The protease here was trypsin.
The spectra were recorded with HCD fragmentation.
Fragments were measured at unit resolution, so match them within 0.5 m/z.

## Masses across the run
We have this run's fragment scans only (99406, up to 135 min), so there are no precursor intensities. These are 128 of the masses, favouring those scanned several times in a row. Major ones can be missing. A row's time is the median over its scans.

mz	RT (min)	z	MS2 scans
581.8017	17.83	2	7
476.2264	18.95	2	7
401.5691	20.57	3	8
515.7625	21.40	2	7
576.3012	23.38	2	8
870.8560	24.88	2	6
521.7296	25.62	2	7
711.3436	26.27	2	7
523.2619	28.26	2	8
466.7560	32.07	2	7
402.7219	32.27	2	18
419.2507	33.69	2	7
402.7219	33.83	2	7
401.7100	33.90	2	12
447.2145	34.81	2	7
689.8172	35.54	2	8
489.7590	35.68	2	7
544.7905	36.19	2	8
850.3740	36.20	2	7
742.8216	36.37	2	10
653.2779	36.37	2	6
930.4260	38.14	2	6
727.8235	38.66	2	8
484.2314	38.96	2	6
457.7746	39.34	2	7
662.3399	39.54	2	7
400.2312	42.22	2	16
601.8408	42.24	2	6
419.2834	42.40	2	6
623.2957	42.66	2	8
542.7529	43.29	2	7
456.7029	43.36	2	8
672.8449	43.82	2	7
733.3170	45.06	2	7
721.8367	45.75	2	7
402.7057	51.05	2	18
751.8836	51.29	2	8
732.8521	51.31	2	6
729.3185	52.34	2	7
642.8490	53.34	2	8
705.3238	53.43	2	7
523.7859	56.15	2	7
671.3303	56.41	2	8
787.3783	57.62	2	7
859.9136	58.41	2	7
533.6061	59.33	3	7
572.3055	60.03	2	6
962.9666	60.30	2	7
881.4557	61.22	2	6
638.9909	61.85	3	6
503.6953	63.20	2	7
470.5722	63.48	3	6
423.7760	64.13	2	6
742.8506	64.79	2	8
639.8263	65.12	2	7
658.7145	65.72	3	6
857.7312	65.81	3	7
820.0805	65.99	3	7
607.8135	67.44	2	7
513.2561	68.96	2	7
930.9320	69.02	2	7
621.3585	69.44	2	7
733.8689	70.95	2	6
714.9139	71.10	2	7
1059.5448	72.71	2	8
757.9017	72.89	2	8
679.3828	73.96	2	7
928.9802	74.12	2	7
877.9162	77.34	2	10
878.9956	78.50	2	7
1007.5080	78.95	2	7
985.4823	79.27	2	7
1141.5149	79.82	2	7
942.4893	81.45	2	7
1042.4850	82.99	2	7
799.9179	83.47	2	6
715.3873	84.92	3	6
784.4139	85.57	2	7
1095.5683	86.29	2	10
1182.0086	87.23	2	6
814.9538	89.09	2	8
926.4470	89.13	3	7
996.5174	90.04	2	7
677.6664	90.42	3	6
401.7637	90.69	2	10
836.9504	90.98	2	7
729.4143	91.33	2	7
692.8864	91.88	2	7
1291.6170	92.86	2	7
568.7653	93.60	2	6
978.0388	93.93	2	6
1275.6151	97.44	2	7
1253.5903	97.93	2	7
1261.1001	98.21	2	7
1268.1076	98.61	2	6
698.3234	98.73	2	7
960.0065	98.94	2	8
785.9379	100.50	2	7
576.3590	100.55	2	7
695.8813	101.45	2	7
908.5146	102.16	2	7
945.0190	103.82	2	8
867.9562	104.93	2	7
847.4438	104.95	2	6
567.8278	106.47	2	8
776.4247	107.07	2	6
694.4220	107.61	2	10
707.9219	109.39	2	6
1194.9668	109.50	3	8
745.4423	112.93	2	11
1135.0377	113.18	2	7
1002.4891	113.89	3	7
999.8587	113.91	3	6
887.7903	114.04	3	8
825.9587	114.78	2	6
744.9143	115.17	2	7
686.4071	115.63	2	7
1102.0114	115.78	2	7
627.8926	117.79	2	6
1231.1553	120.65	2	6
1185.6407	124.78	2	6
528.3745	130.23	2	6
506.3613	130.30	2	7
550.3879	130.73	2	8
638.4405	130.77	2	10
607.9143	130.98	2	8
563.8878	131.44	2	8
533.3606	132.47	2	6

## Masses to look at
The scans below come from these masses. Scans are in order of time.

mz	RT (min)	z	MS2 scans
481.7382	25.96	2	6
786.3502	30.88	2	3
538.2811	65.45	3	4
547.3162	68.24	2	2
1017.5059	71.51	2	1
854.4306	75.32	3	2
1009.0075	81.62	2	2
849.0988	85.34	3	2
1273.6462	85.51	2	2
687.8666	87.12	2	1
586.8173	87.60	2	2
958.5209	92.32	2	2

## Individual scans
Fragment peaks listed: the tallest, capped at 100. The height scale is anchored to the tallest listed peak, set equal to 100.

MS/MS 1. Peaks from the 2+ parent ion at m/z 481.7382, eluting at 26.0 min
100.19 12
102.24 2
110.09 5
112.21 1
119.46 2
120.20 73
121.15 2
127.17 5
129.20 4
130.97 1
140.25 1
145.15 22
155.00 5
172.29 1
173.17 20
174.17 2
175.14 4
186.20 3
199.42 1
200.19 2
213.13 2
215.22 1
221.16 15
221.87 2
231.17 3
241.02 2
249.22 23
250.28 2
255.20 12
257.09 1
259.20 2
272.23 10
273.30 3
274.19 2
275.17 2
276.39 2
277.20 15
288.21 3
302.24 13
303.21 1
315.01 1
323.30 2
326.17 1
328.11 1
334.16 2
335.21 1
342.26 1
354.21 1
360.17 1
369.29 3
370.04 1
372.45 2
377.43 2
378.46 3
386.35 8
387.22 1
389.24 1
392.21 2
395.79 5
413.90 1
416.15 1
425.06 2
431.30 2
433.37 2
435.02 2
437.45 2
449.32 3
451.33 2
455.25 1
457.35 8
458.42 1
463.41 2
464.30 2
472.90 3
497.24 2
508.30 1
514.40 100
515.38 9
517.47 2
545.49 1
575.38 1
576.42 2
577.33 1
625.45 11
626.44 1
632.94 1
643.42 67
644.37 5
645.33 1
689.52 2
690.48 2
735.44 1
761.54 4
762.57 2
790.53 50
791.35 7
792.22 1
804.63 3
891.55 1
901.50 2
Possible peptides:
1. ATFEGANPR	99%
Ions assigned: imm(F) (120.20); a(2) (145.15); b(2) (173.17); y(1) (175.14); y(2)-NH3 (255.20); y(2) (272.23); b(3)-H2O (302.24); y(3)-NH3 (369.29); y(3) (386.35); y(3) 13C (387.22); y(7)²⁺ (395.79); b(4)-H2O (431.30); b(4) (449.32); y(4) (457.35); y(4) 13C (458.42); parent-H2O²⁺ (472.90); y(5) (514.40); y(5) 13C (515.38); y(6)-H2O (625.45); y(6)-H2O 13C (626.44); y(6) (643.42); y(6) 13C (644.37); y(7) (790.53); y(7) 13C (791.35)

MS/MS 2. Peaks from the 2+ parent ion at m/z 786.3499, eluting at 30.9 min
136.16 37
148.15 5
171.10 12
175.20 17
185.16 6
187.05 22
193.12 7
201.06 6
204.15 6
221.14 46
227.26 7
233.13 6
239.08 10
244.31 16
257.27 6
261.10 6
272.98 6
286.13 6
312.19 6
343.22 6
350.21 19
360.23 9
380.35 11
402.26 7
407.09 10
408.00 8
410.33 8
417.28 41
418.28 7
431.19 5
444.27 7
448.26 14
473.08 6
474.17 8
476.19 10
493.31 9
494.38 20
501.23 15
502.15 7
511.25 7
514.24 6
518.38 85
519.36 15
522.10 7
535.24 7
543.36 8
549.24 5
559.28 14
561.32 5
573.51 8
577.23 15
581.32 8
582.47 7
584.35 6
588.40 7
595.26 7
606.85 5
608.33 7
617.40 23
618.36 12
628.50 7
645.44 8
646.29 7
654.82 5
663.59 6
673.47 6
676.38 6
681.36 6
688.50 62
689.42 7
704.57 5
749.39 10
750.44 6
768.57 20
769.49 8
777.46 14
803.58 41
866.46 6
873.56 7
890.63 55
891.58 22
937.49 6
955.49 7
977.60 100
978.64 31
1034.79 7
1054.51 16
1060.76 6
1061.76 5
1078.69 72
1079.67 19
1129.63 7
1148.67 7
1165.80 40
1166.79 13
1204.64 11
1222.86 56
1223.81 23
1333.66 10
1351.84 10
Possible peptides:
1. YGEGSTSSDAVTGGQR	99%
Ions assigned: y(1) (175.20); a(2) (193.12); b(2) (221.14); y(3)-NH3 (343.22); b(3) (350.21); y(3) (360.23); b(4) (407.09); y(4) (417.28); y(4) 13C (418.28); b(5)-H2O (476.19); b(5) (494.38); y(5) (518.38); y(5) 13C (519.36); b(6)-H2O (577.23); b(6) (595.26); y(6) (617.40); y(6) 13C (618.36); y(14)²⁺ (676.38); y(7) (688.50); y(7) 13C (689.42); parent-H2O²⁺ (777.46); y(8) (803.58); b(9)-H2O (866.46); y(9)-NH3 (873.56); y(9) (890.63); y(9) 13C (891.58); b(10)-H2O (937.49); b(10) (955.49); y(10) (977.60); y(10) 13C (978.64); b(11) (1054.51); y(11)-H2O (1060.76); y(11)-H2O 13C (1061.76); y(11) (1078.69); y(11) 13C (1079.67); y(12)-NH3 (1148.67); y(12) (1165.80); y(12) 13C (1166.79); y(13)-H2O (1204.64); y(13) (1222.86); y(13) 13C (1223.81); y(14)-H2O (1333.66); y(14) (1351.84)

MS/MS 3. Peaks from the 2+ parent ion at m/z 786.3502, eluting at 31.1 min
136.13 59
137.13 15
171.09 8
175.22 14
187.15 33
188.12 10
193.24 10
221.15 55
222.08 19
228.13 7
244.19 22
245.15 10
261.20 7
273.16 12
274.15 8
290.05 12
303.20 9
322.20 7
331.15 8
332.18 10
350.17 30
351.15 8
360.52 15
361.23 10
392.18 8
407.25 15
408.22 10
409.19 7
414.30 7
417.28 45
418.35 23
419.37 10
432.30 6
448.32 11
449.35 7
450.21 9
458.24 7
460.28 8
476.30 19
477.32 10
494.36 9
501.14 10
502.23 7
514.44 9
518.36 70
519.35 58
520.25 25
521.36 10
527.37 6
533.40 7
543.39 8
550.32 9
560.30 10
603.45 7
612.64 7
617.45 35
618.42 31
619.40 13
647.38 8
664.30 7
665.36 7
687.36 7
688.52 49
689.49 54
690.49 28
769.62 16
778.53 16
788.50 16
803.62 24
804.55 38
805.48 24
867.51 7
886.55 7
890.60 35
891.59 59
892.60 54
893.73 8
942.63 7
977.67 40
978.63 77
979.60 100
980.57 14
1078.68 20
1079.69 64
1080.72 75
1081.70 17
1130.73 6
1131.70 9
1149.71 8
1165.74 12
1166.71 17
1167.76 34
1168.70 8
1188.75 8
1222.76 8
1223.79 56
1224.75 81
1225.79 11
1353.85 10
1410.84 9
Same precursor as scan 2 and at about the same time. The peaks in common include scan 2's y(6), y(7), y(8), y(9), y(10), y(11), y(12) and y(13).
Possible peptides:
1. YGEGSTSSDAVTGGQR	99%
Ions assigned: y(1) (175.22); a(2) (193.24); b(2) (221.15); y(2) (303.20); a(3) (322.20); b(3)-H2O (332.18); b(3) (350.17); b(3) 13C (351.15); b(4) (407.25); y(4) (417.28); b(5)-H2O (476.30); b(5) (494.36); y(5) (518.36); y(6) (617.45); b(7)-H2O (664.30); b(7)-NH3 (665.36); y(7) (688.52); y(8) (803.62); y(9) (890.60); y(10) (977.67); y(11) (1078.68); y(12) (1165.74); y(13) (1222.76)

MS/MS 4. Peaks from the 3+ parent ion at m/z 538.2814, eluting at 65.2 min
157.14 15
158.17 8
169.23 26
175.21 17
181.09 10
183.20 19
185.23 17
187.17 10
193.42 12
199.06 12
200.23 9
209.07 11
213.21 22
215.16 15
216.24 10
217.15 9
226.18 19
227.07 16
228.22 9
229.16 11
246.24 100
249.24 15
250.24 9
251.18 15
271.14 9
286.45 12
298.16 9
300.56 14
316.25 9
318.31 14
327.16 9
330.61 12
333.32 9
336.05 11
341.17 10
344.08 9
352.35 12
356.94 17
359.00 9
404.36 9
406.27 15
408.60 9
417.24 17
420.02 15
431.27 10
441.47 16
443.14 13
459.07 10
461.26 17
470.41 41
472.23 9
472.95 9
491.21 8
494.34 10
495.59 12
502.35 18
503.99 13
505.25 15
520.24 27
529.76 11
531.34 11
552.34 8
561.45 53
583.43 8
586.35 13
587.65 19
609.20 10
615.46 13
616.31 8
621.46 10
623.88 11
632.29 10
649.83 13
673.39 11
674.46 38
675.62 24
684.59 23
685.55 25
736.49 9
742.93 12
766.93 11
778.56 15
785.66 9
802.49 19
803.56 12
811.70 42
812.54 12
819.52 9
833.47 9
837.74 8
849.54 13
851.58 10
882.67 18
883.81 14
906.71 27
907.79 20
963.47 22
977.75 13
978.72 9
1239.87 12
Possible peptides:
1. KDATDTVAHLLSDAR	99%
Ions assigned: y(1)-H2O (157.14); y(1) (175.21); b(2)-H2O (226.18); y(2)-NH3 (229.16); y(2) (246.24); y(7)²⁺ (406.27); y(4)-NH3 (431.27); b(9)²⁺ (470.41); b(5) (531.34); y(5) (561.45); b(11)²⁺ (583.43); b(6) (632.29); y(12)²⁺ (649.83); y(6) (674.46); b(13)²⁺ (684.59); y(13)²⁺ (685.55); y(14)²⁺ (742.93); b(8) (802.49); b(8) 13C (803.56); y(7) (811.70); y(7) 13C (812.54)

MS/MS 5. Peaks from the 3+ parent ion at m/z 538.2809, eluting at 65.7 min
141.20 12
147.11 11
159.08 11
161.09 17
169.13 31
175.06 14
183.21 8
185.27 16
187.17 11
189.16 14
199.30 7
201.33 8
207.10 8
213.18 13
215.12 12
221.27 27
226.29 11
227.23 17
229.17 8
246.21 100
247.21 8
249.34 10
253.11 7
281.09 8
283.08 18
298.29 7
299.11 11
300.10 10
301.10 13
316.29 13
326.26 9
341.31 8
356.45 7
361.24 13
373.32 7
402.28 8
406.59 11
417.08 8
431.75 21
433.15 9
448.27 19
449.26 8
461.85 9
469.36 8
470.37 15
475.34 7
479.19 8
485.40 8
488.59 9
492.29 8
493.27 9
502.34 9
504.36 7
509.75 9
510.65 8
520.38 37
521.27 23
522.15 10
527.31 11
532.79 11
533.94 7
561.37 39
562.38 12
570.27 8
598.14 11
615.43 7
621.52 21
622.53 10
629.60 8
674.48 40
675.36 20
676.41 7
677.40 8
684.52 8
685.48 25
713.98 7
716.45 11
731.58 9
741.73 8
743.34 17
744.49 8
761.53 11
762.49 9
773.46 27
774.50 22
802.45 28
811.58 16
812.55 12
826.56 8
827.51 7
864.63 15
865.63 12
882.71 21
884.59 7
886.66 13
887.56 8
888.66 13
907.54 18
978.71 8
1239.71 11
Same precursor as scan 4. The peaks in common include that scan's b(13)²⁺, y(1), y(2), y(5), y(6), y(7), y(7)²⁺ and y(13)²⁺.
Possible peptides:
1. KDATDTVAHLLSDAR	99%
Ions assigned: y(1) (175.06); y(2)-NH3 (229.17); y(2) (246.21); b(3)-NH3 (298.29); y(3) (361.24); y(7)²⁺ (406.59); y(4) (448.27); y(4) 13C (449.26); b(9)²⁺ (470.37); y(5) (561.37); y(5) 13C (562.38); y(6) (674.48); y(6) 13C (675.36); b(13)²⁺ (684.52); y(13)²⁺ (685.48); b(8) (802.45); y(7) (811.58)

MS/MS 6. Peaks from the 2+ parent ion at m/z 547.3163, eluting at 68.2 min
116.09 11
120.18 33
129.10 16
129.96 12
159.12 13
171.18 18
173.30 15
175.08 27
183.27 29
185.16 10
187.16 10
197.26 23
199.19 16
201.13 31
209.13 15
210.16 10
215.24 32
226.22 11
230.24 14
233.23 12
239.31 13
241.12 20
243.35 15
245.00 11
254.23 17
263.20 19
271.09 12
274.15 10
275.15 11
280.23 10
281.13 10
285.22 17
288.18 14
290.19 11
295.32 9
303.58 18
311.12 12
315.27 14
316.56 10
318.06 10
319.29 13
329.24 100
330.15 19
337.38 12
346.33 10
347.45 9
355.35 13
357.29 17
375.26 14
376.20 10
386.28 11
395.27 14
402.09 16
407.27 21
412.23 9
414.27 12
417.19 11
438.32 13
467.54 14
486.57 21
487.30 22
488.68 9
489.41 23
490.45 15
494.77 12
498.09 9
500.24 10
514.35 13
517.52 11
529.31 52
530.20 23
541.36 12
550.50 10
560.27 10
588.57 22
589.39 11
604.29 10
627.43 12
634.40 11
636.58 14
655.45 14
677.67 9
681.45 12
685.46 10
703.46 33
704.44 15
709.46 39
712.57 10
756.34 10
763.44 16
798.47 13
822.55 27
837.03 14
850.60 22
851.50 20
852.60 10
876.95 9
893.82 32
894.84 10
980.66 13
Possible peptides:
1. LSALSQVFTK	98%
Ions assigned: imm(F) (120.18); a(2) (173.30); b(2)-H2O (183.27); b(2) (201.13); b(3)-H2O (254.23); a(4) (357.29); y(3) (395.27); b(7)-H2O (681.45); y(6) (709.46); y(7) (822.55); y(8) (893.82); y(8) 13C (894.84); y(9) (980.66)

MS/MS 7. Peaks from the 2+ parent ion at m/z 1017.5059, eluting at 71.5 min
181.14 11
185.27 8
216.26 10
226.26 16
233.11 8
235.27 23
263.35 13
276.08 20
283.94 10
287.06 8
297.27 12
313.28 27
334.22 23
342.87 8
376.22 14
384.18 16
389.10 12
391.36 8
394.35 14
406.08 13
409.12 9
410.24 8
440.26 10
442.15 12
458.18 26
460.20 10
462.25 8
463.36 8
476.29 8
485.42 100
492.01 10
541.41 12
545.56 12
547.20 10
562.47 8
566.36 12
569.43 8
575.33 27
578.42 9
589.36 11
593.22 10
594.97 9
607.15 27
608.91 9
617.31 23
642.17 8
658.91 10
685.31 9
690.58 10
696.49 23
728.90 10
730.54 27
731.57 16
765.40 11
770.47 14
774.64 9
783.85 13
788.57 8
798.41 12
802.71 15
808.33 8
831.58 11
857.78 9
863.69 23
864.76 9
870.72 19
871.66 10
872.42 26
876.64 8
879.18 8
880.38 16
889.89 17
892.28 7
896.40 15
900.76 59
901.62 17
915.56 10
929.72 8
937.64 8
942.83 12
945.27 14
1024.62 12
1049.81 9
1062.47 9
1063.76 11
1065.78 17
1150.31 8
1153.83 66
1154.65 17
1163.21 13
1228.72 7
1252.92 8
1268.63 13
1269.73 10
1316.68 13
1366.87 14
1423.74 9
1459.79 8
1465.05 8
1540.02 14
Possible peptides:
1. IAQFM[+15.9949]SADPNATADVPQLK at M+1	99%
Ions assigned: b(2) (185.27); b(3) (313.28); b(4) (460.20); y(4) (485.42); y(5)-H2O (566.36); b(5)-H2O (589.36); b(7) (765.40); y(7) (770.47); b(8) (880.38); y(11) (1153.83); y(11) 13C (1154.65); y(12) (1268.63); y(12) 13C (1269.73); b(13)-H2O (1316.68)

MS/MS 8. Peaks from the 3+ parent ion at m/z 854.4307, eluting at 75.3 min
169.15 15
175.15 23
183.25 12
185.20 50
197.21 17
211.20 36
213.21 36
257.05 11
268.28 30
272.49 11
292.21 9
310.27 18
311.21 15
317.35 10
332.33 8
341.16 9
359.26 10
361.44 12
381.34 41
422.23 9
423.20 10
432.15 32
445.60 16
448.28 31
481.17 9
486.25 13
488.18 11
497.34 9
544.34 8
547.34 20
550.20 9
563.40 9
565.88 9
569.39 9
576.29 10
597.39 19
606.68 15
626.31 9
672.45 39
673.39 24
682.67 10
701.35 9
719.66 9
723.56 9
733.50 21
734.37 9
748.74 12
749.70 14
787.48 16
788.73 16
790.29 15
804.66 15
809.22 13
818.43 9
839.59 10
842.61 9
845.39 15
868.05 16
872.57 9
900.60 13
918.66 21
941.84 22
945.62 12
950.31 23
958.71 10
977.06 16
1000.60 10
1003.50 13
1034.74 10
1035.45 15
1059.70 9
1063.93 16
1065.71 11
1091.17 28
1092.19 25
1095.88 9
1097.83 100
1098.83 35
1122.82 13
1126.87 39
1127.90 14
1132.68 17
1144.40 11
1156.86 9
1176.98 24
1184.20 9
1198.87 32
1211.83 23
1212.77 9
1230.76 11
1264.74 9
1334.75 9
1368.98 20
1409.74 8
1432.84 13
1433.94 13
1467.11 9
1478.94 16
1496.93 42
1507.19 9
Possible peptides:
1. LPVALDAM[+15.9949]GGDHGLTPNVDGAVQAAR	99%
Ions assigned: y(1) (175.15); a(2) (183.25); b(2) (211.20); b(3) (310.27); y(3) (317.35); b(4) (381.34); y(4) (445.60); y(5) (544.34); b(12)²⁺ or y(6)-H2O (597.39); y(7) (672.45); b(14)²⁺ (682.67); y(8) (787.48); y(17)²⁺ (839.59); y(18)²⁺ (868.05); y(19)²⁺ (941.84); b(19)²⁺ (945.62); y(20)²⁺ (977.06); y(10) (1000.60); y(21)²⁺ (1034.74); y(22)²⁺ (1091.17); y(11) (1097.83); y(11) 13C (1098.83); y(23)²⁺ (1126.87); y(12) (1198.87); y(14) (1368.98)

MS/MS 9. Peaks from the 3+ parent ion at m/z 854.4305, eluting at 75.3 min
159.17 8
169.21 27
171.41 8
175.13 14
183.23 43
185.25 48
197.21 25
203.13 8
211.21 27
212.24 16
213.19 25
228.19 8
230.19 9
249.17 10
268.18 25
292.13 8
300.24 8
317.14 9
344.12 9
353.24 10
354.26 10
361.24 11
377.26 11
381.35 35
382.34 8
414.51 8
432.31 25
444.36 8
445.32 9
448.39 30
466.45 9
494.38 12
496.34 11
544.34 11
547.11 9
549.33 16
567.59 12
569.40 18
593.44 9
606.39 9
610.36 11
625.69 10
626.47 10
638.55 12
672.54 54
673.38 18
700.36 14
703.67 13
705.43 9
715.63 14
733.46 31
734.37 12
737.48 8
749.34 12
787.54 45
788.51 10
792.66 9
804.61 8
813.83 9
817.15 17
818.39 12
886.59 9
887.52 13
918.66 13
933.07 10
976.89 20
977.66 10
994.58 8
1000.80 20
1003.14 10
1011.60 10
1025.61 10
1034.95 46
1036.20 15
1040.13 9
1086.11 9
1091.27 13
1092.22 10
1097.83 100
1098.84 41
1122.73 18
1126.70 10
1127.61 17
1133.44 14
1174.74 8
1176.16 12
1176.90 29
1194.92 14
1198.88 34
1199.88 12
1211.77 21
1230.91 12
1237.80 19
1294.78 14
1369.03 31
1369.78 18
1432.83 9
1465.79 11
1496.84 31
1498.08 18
Same precursor as scan 8 and at about the same time. Recurring here: that scan's y(8), y(10), y(11), y(12), y(14), y(21)²⁺, y(22)²⁺ and y(23)²⁺.
Possible peptides:
1. LPVALDAM[+15.9949]GGDHGLTPNVDGAVQAAR	99%
Ions assigned: y(3)²⁺ (159.17); y(1) (175.13); a(2) (183.23); b(2) (211.21); y(2)-H2O (228.19); b(4) (381.35); b(4) 13C (382.34); y(4) (445.32); b(5) (494.38); y(5) (544.34); y(7) (672.54); y(7) 13C (673.38); y(8) (787.54); y(8) 13C (788.51); y(25)³⁺ (817.15); y(9) (886.59); y(10) (1000.80); y(21)²⁺ (1034.95); y(22)²⁺ (1091.27); y(11) (1097.83); y(11) 13C (1098.84); y(23)²⁺ (1126.70); y(24)²⁺ (1176.16); y(12) (1198.88); y(12) 13C (1199.88); y(14) (1369.03)

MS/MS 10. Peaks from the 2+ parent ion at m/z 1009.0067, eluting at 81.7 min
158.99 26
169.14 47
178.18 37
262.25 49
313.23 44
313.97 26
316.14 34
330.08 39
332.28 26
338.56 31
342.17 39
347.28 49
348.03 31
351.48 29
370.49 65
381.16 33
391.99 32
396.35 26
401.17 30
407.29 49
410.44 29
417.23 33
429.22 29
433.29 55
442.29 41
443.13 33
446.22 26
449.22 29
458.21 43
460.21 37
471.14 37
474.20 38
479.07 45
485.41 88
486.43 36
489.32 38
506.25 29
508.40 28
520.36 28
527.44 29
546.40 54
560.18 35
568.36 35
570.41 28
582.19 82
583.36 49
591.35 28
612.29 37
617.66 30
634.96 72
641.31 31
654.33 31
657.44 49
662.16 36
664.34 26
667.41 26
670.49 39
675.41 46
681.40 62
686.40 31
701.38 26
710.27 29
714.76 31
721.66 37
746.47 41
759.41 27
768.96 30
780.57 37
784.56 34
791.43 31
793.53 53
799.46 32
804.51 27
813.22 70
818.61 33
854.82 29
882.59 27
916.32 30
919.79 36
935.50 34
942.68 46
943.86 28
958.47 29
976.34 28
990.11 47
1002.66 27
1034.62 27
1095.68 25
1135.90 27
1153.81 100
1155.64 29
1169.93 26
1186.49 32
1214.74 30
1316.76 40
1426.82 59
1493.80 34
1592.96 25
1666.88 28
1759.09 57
Possible peptides:
1. IAQFMSADPNATADVPQLK	90%
Ions assigned: b(3) (313.23); b(4)-H2O (442.29); b(4) (460.21); y(4) (485.41); y(4) 13C (486.43); b(5) (591.35); y(12)²⁺ (634.96); y(13)²⁺ (670.49); y(9) (942.68); y(9) 13C (943.86); y(11) (1153.81); y(14) (1426.82)

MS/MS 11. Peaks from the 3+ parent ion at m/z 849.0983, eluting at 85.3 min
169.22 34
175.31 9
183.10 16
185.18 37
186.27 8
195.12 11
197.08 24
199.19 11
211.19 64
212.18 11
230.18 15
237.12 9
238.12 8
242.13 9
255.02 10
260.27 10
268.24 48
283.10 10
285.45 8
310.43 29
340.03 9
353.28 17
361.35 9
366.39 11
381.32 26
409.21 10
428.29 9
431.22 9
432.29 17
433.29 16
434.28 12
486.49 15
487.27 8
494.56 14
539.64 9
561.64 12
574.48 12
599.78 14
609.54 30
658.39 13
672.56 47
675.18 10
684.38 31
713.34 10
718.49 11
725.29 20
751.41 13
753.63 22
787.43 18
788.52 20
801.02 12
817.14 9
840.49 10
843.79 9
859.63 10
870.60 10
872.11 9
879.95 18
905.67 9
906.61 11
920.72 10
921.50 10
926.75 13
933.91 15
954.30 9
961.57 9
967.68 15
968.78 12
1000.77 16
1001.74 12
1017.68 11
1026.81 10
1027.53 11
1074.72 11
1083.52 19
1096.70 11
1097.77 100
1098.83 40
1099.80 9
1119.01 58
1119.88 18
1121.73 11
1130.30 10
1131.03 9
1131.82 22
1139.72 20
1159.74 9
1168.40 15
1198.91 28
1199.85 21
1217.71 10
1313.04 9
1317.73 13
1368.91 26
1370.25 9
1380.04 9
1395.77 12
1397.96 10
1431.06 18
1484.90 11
Against scan 9, the neutral mass is about 16.00 Da lighter. Shared peaks include scan 9's b(5), y(1), y(7), y(8), y(10), y(11), y(12) and y(14). Moved by the same mass, divided by the ion's charge: that scan's y(21)²⁺ to 1026.81, y(23)²⁺ to 1119.01, y(24)²⁺ to 1168.40.
Possible peptides:
1. LPVALDAMGGDHGLTPNVDGAVQAAR	99%
Ions assigned: y(1) (175.31); b(2) (211.19); b(3) (310.43); b(4) (381.32); b(5) (494.56); b(6) (609.54); y(7) (672.56); b(15)²⁺ (725.29); y(15)²⁺ (753.63); y(8) (787.43); y(19)²⁺ (933.91); y(10) (1000.77); y(21)²⁺ (1026.81); y(11) (1097.77); y(11) 13C (1098.83); y(23)²⁺ (1119.01); y(24)²⁺ (1168.40); y(12) (1198.91); y(12) 13C (1199.85); y(14) (1368.91)

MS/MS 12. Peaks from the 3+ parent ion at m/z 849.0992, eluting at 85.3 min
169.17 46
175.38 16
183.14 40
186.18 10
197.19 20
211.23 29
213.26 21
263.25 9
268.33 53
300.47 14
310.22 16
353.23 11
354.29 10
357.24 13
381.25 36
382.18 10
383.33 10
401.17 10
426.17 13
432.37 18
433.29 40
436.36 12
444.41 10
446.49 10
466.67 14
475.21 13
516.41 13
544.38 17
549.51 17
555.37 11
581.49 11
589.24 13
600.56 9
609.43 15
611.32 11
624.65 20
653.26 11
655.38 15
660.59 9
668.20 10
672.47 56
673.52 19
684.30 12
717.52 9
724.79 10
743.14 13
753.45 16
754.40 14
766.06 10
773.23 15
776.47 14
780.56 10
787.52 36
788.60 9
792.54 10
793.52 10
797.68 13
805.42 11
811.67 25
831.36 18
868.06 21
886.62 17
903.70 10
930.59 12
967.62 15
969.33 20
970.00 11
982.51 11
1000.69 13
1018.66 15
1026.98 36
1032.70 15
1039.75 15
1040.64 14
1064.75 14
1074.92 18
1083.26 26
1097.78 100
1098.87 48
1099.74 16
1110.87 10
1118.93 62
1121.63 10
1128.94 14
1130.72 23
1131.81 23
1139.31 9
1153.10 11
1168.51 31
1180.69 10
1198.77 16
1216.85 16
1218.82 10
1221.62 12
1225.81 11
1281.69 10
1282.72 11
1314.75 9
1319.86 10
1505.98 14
Same precursor as scan 11 and at about the same time. The peaks in common include scan 11's y(7), y(8), y(10), y(11), y(12), y(15)²⁺, y(23)²⁺ and y(24)²⁺.
Possible peptides:
1. LPVALDAMGGDHGLTPNVDGAVQAAR	99%
Ions assigned: y(1) (175.38); a(2) (183.14); b(2) (211.23); b(3) (310.22); b(4) (381.25); b(4) 13C (382.18); y(5) (544.38); y(11)²⁺ (549.51); b(6) (609.43); y(7)-NH3 (655.38); y(7) (672.47); y(7) 13C (673.52); y(15)²⁺ (753.45); y(8) (787.52); y(8) 13C (788.60); y(18)²⁺ (868.06); y(9) (886.62); y(20)²⁺ (969.33); y(10) (1000.69); y(22)²⁺ (1083.26); y(11) (1097.78); y(11) 13C (1098.87); y(23)²⁺ (1118.93); y(24)²⁺ (1168.51); y(12)-H2O (1180.69); y(12) (1198.77); y(25)²⁺ (1216.85); y(15) (1505.98)

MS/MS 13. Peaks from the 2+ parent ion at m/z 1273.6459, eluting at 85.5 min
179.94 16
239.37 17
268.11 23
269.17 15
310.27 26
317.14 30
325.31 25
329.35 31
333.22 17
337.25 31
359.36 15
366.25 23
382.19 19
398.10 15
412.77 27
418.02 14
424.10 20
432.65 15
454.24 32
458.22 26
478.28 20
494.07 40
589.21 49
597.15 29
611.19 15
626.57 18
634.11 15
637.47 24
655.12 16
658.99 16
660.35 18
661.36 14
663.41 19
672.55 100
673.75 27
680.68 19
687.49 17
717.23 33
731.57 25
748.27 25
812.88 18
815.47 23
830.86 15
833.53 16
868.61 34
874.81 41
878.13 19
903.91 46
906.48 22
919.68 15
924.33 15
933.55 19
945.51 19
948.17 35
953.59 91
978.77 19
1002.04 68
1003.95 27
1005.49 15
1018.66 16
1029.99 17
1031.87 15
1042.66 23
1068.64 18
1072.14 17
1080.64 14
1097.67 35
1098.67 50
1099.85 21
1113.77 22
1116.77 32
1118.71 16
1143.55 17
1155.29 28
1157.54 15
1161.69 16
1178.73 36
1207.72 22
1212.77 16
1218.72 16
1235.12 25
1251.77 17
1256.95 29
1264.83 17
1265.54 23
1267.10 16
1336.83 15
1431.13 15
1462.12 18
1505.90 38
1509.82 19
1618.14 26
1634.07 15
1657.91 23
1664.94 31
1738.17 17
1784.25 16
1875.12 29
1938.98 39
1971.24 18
Possible peptides: no peptide assigned

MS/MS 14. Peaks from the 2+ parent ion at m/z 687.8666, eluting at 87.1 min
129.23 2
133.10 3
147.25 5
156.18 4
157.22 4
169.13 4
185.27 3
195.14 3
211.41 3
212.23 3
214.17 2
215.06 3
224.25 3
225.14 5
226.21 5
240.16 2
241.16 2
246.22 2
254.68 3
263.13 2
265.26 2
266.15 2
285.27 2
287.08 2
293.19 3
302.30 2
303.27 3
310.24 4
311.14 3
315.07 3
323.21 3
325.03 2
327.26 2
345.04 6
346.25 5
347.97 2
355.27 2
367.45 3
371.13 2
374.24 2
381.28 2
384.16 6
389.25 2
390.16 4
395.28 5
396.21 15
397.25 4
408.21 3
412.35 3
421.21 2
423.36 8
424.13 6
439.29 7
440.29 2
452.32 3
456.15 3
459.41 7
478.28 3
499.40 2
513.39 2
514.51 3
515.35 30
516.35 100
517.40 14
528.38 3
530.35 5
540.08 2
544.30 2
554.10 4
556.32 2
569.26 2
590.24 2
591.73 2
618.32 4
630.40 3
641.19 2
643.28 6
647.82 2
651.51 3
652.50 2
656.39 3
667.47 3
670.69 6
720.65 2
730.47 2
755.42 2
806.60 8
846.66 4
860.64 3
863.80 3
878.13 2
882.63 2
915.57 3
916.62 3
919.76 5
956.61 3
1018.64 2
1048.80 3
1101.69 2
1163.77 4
Possible peptides:
1. NPDELYLALAAGK	99%
Ions assigned: y(1)-H2O (129.23); y(1) (147.25); b(2)-NH3 (195.14); b(2) (212.23); b(3)-NH3 (310.24); b(3) (327.26); b(4)-NH3 (439.29); b(4)-NH3 13C (440.29); b(4) (456.15); y(5) (459.41); y(6)-NH3 (513.39); y(6) (530.35); y(8) (806.60); y(9) (919.76); y(10) (1048.80); y(11) (1163.77)

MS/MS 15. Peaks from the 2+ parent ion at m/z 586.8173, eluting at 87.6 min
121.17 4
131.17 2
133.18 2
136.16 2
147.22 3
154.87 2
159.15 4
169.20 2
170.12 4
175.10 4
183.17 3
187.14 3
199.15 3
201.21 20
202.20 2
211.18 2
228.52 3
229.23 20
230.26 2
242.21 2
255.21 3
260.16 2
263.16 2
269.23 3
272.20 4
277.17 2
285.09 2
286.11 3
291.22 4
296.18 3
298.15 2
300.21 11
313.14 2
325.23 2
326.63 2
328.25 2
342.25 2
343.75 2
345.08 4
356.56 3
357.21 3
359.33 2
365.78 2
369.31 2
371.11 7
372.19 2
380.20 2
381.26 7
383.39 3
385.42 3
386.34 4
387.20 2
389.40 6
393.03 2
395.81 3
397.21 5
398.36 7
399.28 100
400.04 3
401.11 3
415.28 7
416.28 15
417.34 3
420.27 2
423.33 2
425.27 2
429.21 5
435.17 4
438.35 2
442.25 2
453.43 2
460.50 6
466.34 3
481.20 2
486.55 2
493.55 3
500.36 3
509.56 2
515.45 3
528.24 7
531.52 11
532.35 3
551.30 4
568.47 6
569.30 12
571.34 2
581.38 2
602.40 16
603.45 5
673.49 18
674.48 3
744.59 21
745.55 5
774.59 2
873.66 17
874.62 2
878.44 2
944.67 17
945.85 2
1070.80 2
Possible peptides:
1. DLAEAAAAALTR	99%
Ions assigned: a(2) (201.21); b(2)-H2O (211.18); b(2) (229.23); a(3) (272.20); b(3) (300.21); y(3) (389.40); y(4) (460.50); b(5) (500.36); y(5) (531.52); y(5) 13C (532.35); y(6) (602.40); y(6) 13C (603.45); y(7) (673.49); y(7) 13C (674.48); y(8) (744.59); y(8) 13C (745.55); y(9) (873.66); y(9) 13C (874.62); y(10) (944.67); y(10) 13C (945.85)

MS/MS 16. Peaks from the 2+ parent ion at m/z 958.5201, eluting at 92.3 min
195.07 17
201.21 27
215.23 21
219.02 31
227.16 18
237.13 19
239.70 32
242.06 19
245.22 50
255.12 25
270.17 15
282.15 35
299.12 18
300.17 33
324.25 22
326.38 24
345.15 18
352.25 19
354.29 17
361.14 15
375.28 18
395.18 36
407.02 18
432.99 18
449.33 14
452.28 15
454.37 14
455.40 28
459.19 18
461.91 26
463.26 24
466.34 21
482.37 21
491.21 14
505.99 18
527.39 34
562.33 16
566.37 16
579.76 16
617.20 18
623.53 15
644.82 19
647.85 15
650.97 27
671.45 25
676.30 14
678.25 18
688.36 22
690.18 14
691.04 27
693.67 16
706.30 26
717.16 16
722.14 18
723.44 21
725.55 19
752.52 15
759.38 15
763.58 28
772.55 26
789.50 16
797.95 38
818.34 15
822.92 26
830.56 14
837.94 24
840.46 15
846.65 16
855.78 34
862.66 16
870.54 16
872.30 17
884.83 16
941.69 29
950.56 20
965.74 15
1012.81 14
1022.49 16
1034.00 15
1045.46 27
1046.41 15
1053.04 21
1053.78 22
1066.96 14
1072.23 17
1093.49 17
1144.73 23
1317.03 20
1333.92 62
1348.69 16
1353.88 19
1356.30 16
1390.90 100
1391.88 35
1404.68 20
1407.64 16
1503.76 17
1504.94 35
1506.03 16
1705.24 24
Possible peptides:
1. VTVLLGPLTGSDLTSTEGR	99%
Ions assigned: b(2) (201.21); y(2)-NH3 (215.23); b(3)-H2O (282.15); b(3) (300.17); y(3) (361.14); b(4)-H2O (395.18); y(15)²⁺ (752.52); y(7) (763.58); y(9) (965.74); y(10) (1022.49); y(13) (1333.92); y(14) (1390.90); y(14) 13C (1391.88); y(15) (1503.76)

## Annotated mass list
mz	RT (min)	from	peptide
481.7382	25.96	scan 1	ATFEGANPR
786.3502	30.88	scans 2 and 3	YGEGSTSSDAVTGGQR
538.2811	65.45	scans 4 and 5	KDATDTVAHLLSDAR
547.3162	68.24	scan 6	LSALSQVFTK
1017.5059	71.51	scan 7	IAQFM[+15.9949]SADPNATADVPQLK at M+1
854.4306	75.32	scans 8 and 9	LPVALDAM[+15.9949]GGDHGLTPNVDGAVQAAR
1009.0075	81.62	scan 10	IAQFMSADPNATADVPQLK
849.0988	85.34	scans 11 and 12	LPVALDAMGGDHGLTPNVDGAVQAAR
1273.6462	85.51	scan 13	unknown
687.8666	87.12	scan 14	NPDELYLALAAGK
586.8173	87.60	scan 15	DLAEAAAAALTR
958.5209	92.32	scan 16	VTVLLGPLTGSDLTSTEGR